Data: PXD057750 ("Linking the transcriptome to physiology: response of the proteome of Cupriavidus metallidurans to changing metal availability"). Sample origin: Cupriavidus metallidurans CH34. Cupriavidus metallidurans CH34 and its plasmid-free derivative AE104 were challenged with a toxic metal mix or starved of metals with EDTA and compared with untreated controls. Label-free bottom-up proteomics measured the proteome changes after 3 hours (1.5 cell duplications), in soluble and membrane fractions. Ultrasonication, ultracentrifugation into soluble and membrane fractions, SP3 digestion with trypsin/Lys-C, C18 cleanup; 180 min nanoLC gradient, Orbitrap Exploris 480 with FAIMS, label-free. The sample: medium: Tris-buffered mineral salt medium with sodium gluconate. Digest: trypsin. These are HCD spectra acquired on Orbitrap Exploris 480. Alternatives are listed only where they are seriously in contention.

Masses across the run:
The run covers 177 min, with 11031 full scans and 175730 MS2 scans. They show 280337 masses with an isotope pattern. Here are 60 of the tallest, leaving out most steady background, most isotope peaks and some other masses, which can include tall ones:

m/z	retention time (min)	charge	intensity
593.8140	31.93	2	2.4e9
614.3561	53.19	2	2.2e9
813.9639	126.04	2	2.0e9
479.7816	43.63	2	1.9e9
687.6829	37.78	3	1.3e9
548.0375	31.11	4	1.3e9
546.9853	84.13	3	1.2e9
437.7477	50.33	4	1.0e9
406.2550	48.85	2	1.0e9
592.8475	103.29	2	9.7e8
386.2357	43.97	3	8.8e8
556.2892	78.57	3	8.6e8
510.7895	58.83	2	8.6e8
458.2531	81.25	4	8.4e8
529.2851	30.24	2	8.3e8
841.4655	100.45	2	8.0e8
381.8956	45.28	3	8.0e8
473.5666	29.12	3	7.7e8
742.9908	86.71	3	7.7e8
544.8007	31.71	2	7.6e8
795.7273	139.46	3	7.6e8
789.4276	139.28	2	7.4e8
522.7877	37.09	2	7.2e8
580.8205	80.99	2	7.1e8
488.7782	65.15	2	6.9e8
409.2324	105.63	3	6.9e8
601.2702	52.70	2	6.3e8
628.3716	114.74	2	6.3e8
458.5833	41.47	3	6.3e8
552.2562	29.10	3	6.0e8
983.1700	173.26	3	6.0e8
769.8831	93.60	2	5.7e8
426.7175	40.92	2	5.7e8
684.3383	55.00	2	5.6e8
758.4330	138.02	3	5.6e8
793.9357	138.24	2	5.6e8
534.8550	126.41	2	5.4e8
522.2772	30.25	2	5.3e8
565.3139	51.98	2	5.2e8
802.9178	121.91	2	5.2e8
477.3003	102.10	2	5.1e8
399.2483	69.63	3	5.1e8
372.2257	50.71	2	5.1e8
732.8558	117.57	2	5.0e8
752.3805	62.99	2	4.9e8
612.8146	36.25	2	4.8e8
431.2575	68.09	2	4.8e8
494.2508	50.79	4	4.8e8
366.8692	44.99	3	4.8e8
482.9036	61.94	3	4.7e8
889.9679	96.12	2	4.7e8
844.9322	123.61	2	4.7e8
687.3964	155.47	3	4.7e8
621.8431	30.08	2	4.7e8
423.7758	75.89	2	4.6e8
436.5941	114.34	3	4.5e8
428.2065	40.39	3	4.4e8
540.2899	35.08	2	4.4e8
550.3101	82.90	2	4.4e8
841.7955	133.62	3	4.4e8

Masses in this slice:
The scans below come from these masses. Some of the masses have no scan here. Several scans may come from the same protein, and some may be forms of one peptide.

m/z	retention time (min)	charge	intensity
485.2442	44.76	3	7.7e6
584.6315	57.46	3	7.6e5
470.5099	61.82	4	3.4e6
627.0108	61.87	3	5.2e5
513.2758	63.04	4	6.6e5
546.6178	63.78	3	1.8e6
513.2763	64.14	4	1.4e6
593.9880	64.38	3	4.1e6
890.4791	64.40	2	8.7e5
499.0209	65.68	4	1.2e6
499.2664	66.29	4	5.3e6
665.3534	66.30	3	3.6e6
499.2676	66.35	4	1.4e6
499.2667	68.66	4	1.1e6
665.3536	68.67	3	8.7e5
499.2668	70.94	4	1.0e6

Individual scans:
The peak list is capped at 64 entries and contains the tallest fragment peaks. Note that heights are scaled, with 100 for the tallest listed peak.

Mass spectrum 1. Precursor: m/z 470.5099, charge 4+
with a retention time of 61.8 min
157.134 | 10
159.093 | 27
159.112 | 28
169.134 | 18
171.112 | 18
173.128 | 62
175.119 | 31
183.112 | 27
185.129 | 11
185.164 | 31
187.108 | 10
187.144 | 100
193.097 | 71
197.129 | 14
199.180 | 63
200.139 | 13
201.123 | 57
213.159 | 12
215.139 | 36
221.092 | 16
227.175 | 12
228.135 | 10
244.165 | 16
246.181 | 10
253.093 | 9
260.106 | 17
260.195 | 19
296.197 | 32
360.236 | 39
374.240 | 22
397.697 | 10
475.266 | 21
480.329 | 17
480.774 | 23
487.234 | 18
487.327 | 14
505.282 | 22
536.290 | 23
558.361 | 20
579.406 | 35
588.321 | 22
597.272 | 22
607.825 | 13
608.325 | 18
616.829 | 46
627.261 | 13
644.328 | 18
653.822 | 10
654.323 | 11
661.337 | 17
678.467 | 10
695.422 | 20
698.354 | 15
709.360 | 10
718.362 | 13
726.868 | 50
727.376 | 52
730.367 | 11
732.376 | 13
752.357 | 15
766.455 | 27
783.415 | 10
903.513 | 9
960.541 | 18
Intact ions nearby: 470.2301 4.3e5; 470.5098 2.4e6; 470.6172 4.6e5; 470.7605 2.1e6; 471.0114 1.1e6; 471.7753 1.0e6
Matches:
  VTIIGYGSQGHAHALNLK - 0.99
Peak annotations:
ion	m/z
a2	173.128
b2-H2O	183.112
b2	201.123
y4 2+	244.165
y2	260.195
b3-H2O	296.197
y3	374.240
y9 2+	480.774
y4	487.327
y10-NH3 2+	536.290
y5	558.361
y11 2+	588.321
y12-H2O 2+	607.825
y12-NH3 2+	608.325
y12 2+	616.829
b13 2+	661.337
y6	695.422
y13 2+	698.354
y14-NH3 2+	718.362
y14 2+	726.868
y14 2+ M+1	727.376
y7	766.455
y15 2+	783.415
y8	903.513
y9	960.541

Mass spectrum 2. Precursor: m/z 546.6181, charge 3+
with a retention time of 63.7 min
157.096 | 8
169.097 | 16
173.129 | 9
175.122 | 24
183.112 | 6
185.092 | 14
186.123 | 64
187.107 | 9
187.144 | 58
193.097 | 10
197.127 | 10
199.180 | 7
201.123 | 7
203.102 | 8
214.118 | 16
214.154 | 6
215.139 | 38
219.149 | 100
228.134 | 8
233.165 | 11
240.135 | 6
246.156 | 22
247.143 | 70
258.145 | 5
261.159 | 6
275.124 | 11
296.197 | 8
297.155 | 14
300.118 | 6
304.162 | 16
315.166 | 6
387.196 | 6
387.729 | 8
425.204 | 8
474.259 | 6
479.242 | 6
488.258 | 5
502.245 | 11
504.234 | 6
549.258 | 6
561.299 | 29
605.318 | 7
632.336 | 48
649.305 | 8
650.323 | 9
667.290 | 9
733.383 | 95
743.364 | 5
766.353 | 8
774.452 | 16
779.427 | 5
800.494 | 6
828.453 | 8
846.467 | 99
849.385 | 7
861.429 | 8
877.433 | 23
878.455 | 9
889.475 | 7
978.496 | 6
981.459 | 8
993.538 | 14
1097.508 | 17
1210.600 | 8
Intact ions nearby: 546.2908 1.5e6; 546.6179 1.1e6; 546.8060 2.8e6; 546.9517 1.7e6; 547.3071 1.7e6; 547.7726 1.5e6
Matches:
  NVTIIGYGSQGHAHAL - 0.90
Peak annotations:
ion	m/z
a2	186.123
b2	214.118
b3-H2O	297.155
b3	315.166
y11 2+	549.258
y6	605.318
y7	733.383
y9	877.433
y11	1097.508
y12	1210.600

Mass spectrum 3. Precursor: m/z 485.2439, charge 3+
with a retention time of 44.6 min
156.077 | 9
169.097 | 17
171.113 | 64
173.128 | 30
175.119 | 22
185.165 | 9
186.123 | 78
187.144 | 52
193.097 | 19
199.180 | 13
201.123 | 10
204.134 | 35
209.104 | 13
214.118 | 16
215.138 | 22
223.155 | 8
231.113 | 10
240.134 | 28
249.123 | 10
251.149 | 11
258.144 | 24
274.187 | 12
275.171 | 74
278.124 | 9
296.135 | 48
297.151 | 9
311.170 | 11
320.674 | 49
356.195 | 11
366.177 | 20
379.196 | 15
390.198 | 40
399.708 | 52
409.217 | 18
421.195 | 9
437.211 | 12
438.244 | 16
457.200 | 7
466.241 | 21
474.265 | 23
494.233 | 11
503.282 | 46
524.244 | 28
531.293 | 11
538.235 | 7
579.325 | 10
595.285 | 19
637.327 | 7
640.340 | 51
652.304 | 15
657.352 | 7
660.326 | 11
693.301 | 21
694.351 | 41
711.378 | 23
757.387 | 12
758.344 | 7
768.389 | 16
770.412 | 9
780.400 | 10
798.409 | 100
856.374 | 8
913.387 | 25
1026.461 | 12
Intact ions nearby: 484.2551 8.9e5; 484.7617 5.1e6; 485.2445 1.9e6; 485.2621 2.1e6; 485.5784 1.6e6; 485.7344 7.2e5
Against scan 2, this peptide measures about 184.12 Da lighter. Recurring here: scan 2's b2. Shifted by that mass, divided by the ion's charge: that scan's y6 to 421.195 (y4 here), y9 to 693.301 (y7 here), y11 to 913.387 (y9 here), y11 2+ to 457.200 (y9 2+ here), y12 to 1026.461 (y10 here).
Matches:
  NVTIIGYGSQGHAH - 0.85
  other - 0.15
Peak annotations:
ion	m/z
y1	156.077
a2	186.123
y2-H2O	209.104
b2	214.118
b3-H2O	297.151
y4	421.195
y9 2+	457.200
y7	693.301
y8	856.374
y9	913.387
y10	1026.461

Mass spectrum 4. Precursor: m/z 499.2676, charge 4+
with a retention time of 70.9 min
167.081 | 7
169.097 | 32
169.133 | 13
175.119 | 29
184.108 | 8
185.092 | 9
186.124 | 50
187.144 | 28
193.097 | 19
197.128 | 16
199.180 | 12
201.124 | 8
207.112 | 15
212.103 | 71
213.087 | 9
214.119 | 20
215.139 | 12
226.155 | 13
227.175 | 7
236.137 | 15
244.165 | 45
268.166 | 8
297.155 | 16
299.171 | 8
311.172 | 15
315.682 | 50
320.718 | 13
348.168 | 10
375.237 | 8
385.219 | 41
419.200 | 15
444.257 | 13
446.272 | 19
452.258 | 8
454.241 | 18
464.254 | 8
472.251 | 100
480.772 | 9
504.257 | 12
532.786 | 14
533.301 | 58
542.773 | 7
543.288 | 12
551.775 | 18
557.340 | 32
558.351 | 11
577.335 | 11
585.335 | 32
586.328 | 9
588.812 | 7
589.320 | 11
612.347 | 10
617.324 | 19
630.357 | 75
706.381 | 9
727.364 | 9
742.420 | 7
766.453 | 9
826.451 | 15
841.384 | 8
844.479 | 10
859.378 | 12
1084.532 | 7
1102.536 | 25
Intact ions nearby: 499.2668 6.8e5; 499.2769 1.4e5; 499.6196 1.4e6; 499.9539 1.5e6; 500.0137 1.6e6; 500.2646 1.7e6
Relative to scan 1, the neutral mass is about 115.03 Da heavier. Recurring here: that scan's y4 2+, y5, y7 and y9 2+.
Matches:
  NVTIIGYGSQ[Deamidated]GHAHALNLK - 0.95
Peak annotations:
ion	m/z
a2	186.124
b2	214.119
y4 2+	244.165
b3-H2O	297.155
internal ALN	299.171
y8 2+	452.258
y9-NH3 2+	472.251
y9 2+	480.772
y5	558.351
y11 2+	588.812
y12 2+	617.324
y14 2+	727.364
y7	766.453

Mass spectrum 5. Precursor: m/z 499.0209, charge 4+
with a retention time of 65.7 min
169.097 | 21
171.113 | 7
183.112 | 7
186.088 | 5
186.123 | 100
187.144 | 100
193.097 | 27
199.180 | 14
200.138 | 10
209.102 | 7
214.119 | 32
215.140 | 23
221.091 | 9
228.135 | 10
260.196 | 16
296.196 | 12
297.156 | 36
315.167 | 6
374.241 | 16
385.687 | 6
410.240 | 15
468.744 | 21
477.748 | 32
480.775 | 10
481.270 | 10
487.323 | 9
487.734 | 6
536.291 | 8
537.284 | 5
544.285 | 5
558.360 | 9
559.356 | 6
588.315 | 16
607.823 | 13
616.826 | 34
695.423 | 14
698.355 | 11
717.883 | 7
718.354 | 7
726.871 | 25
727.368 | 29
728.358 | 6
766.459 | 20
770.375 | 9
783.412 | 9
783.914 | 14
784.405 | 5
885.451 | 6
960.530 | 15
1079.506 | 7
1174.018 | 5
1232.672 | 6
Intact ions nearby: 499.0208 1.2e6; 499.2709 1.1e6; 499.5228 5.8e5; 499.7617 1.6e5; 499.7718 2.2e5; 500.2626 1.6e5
Against scan 4, the neutral mass is about 0.99 Da lighter. Shared peaks include scan 4's b2, y5, y7 and y9 2+. Moved by the same mass, divided by the ion's charge: that scan's y11 2+ to 588.315, y12 2+ to 616.826, y14 2+ to 726.871.
Matches:
  NVTIIGYGSQGHAHALNLK - 0.99
Peak annotations:
ion	m/z
internal IG	171.113
internal QG	186.088
a2	186.123
internal TI-CO	187.144
internal GY-CO	193.097
internal LN-CO	200.138
internal HA	209.102
b2	214.119
internal TI	215.140
internal GY	221.091
internal LN	228.135
y2	260.196
b3-H2O	297.156
b3	315.167
y3	374.241
b4-H2O	410.240
y9 2+	480.775
y4	487.323
y10-NH3 2+	536.291
y5	558.360
y11 2+	588.315
y12-H2O 2+	607.823
y12 2+	616.826
y6	695.423
y13 2+	698.355
b14 2+	718.354
y14 2+	726.871
y14 2+ M+1	727.368
y7	766.459
y15 2+	783.412
y15 2+ M+1	783.914
y9	960.530
y12	1232.672

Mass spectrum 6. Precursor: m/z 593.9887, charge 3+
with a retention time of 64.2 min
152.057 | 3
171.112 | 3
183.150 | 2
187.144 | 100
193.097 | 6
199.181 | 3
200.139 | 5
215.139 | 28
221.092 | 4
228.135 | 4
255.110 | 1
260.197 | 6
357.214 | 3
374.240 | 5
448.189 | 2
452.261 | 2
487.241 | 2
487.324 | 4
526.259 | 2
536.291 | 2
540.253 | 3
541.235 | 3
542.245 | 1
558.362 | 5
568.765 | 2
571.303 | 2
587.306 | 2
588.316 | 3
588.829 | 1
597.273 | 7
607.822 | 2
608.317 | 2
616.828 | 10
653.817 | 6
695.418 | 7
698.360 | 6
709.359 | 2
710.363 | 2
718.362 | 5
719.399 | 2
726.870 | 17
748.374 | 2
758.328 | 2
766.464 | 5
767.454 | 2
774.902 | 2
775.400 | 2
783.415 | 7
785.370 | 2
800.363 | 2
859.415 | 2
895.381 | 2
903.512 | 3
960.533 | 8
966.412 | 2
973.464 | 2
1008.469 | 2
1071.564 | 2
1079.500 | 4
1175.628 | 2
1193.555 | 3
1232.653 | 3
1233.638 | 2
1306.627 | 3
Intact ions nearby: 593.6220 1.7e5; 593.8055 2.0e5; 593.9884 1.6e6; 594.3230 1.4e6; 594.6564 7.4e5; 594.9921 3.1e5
Relative to scan 1, the neutral mass is about 99.07 Da lighter. Shared peaks include scan 1's y6, y8, y9, y11 2+, y12 2+, y13 2+, y14 2+ and y15 2+.
Matches:
  TIIGYGSQGHAHALNLK - 0.99
Peak annotations:
ion	m/z
internal IG	171.112
a2	187.144
internal GY-CO	193.097
internal LN-CO	200.139
b2	215.139
internal GY	221.092
internal LN	228.135
y2	260.197
y3-NH3	357.214
y3	374.240
y8 2+	452.261
y4	487.324
y10-NH3 2+	536.291
y5	558.362
y11 2+	588.316
y12-H2O 2+	607.822
y12-NH3 2+	608.317
y12 2+	616.828
y6	695.418
y13 2+	698.360
y14-NH3 2+	718.362
y14 2+	726.870
y15-NH3 2+	774.902
y15-NH3 2+ M+1	775.400
y15 2+	783.415
y8	903.512
y9	960.533
y10-NH3	1071.564
y11	1175.628
y12	1232.653

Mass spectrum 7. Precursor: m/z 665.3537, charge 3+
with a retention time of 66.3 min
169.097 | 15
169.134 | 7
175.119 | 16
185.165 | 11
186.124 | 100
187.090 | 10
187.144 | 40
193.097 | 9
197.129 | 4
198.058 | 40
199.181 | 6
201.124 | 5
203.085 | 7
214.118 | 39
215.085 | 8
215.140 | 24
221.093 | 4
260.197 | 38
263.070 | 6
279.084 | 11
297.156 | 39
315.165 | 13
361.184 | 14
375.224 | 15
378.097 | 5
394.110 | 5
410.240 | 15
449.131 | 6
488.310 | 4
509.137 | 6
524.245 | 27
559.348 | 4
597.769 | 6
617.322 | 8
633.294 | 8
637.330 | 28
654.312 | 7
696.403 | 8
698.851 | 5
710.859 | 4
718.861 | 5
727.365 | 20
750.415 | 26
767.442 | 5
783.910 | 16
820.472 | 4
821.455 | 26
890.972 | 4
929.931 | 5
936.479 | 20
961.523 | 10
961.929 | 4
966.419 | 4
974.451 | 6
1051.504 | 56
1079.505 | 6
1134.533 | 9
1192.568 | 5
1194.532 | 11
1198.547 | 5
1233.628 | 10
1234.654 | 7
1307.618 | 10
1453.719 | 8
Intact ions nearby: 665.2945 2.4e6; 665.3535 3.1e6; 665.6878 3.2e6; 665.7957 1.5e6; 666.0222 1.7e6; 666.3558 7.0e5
Same neutral mass as scan 4, in a different charge state, but 5 min earlier. A modification may sit on another residue here, which would move the fragments between the two sites. Shared peaks include that scan's b2, y12 2+ and y14 2+.
Matches:
  NVTIIGYGSQGHAHALN[Deamidated]LK - 0.99
Peak annotations:
ion	m/z
a2	186.124
internal TI-CO	187.144
internal GY-CO	193.097
internal TI-H2O	197.129
internal VT	201.124
b2	214.118
internal TI	215.140
internal GY	221.093
y2	260.197
b3-H2O	297.156
b3	315.165
y3	375.224
b4-H2O	410.240
y4	488.310
y5	559.348
y12 2+	617.322
y6	696.403
y13 2+	698.851
y14-NH3 2+	718.861
y14 2+	727.365
y7-NH3	750.415
y7	767.442
y15 2+	783.910
y17 2+	890.972
y9	961.523
y12	1233.628
y14	1453.719

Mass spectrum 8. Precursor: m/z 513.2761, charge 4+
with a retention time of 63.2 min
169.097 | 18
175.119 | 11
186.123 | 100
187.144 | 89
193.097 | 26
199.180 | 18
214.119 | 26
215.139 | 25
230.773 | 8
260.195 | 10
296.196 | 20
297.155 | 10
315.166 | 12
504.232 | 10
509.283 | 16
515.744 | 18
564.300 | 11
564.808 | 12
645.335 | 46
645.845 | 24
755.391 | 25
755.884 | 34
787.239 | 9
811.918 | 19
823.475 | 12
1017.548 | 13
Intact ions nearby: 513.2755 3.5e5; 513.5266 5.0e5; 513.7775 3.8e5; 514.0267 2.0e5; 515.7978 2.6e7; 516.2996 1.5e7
Matches:
  NVTIIGYGSQGHAH[Carbamidomethyl]ALNLK - 0.30
  other - 0.70
Peak annotations:
ion	m/z
a2	186.123
internal TI-CO	187.144
b2	214.119
internal TI	215.139
y2	260.195
b3-H2O	297.155
b3	315.166
y9 2+	509.283
y10-NH3 2+	564.808
y12 2+	645.335
y14 2+	755.391
y15 2+	811.918
y7	823.475
y9	1017.548

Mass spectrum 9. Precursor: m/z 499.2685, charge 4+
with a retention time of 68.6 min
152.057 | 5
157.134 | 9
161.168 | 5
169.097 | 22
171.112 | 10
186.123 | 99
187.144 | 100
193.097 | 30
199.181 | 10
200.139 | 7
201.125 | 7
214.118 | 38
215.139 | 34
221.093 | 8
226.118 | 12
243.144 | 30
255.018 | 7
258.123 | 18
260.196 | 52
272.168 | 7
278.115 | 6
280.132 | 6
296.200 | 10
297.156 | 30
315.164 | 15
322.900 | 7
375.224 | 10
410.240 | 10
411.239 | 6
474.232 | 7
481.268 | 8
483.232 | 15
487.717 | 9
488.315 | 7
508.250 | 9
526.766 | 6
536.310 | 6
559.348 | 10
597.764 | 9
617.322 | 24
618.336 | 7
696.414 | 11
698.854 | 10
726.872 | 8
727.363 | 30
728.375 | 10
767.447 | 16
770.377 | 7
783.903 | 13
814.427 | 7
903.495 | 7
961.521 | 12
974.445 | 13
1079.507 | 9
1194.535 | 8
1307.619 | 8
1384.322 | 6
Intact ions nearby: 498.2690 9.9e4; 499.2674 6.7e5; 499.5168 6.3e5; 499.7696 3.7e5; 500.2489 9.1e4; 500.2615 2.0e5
The same precursor as scan 4, but 2 min earlier. A modification may sit on another residue here, which would move the fragments between the two sites. Recurring here: that scan's b2, y12 2+ and y14 2+.
Matches:
  NVTIIGYGSQGHAHALN[Deamidated]LK - 0.99
Peak annotations:
ion	m/z
internal IG	171.112
a2	186.123
internal TI-CO	187.144
internal GY-CO	193.097
internal VT	201.125
b2	214.118
internal TI	215.139
internal GY	221.093
y2	260.196
internal GYG	278.115
b3-H2O	297.156
b3	315.164
y3	375.224
b4-H2O	410.240
y9 2+	481.268
y4	488.315
y5	559.348
y12 2+	617.322
y6	696.414
y13 2+	698.854
y14 2+	727.363
y7	767.447
y15 2+	783.903
y9	961.521

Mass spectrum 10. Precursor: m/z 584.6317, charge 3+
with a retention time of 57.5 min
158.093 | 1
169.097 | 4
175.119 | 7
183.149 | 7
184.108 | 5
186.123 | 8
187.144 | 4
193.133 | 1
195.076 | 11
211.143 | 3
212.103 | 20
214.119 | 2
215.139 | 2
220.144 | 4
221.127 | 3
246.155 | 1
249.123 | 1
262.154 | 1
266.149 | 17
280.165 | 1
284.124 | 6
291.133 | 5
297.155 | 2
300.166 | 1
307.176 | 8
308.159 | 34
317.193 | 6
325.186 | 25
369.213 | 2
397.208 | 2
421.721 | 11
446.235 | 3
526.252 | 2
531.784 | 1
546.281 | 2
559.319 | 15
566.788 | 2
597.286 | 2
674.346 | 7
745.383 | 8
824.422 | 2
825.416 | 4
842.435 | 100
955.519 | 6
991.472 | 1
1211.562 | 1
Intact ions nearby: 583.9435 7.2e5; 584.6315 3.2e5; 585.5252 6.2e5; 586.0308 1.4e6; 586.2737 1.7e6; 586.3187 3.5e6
Against scan 2, the neutral mass is about 114.04 Da heavier. Recurring here: that scan's b2. Moved by the same mass: that scan's y9 to 991.472 (y10 here), y11 to 1211.562 (y12 here).
Matches:
  NVTIIGYGSQGHAHALN - 0.60
  other - 0.40
Peak annotations:
ion	m/z
a2	186.123
b2	214.119
b3-H2O	297.155
y12-H2O 2+	597.286
y10	991.472
y12	1211.562

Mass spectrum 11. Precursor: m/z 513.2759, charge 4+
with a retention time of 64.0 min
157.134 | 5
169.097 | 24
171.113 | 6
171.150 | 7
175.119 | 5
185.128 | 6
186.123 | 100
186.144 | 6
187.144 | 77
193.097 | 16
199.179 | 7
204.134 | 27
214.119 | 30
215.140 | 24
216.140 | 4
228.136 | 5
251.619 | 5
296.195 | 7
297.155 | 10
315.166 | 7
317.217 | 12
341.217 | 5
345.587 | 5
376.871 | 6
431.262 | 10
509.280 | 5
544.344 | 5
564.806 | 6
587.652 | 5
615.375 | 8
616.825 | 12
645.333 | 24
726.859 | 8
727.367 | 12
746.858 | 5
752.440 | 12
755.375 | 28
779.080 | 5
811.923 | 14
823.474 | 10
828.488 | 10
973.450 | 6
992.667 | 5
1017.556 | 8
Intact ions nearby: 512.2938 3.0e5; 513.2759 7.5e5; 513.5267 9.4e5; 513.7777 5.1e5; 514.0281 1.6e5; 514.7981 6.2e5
Matches: not identified

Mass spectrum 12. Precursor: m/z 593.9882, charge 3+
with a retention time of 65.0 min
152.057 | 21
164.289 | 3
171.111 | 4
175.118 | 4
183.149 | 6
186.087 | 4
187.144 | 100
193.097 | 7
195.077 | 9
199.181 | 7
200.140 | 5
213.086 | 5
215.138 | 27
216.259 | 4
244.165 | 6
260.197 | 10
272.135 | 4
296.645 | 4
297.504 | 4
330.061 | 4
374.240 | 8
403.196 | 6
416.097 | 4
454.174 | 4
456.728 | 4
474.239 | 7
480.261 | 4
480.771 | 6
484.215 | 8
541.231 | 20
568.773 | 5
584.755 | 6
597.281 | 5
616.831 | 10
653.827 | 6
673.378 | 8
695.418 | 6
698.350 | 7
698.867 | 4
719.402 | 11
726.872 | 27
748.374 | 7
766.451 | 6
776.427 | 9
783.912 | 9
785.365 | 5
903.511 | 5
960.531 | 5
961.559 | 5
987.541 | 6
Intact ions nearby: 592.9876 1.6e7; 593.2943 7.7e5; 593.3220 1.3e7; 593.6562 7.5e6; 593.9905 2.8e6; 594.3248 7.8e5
Same precursor as scan 6. Shared peaks include scan 6's y2, y3, y6, y8, y9, y12 2+, y13 2+ and y14 2+.
Matches:
  TIIGYGSQGHAHALNLK - 0.99
Peak annotations:
ion	m/z
internal IG	171.111
internal QG	186.087
a2	187.144
b2	215.138
y4 2+	244.165
y2	260.197
y3	374.240
y9 2+	480.771
y12 2+	616.831
y6	695.418
y13 2+	698.350
y14 2+	726.872
y7	766.451
y8	903.511
y9	960.531

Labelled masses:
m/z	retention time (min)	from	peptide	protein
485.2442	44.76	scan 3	NVTIIGYGSQGHAH	ilvC
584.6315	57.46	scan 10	NVTIIGYGSQGHAHALN (uncertain)	ilvC, if the peptide is right
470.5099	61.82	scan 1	VTIIGYGSQGHAHALNLK	ilvC
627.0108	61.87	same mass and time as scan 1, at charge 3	VTIIGYGSQGHAHALNLK	ilvC
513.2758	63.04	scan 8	NVTIIGYGSQGHAH[Carbamidomethyl]ALNLK (only a guess)	ilvC, if the peptide is right
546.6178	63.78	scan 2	NVTIIGYGSQGHAHAL	ilvC
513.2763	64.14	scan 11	unassigned	-
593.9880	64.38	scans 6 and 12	TIIGYGSQGHAHALNLK	ilvC
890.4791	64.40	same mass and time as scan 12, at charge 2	TIIGYGSQGHAHALNLK	ilvC
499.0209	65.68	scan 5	NVTIIGYGSQGHAHALNLK	ilvC
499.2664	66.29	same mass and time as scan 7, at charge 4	NVTIIGYGSQGHAHALN[Deamidated]LK	ilvC
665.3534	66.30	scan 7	NVTIIGYGSQGHAHALN[Deamidated]LK	ilvC
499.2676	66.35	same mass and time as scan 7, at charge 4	NVTIIGYGSQGHAHALN[Deamidated]LK	ilvC
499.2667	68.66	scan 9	NVTIIGYGSQGHAHALN[Deamidated]LK	ilvC
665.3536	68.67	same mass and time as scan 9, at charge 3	NVTIIGYGSQGHAHALN[Deamidated]LK	ilvC
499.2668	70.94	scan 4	NVTIIGYGSQ[Deamidated]GHAHALNLK	ilvC

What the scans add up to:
- Scans 1, 2, 3, 4, 5, 6, 7, 9 and 12: 5 peptides of Ketol-acid reductoisomerase (NADP(+)) (ilvC, Q1LPX7). These scans cover residues 18-36 of its 338 residues. Scans 8 and 10 may belong here too.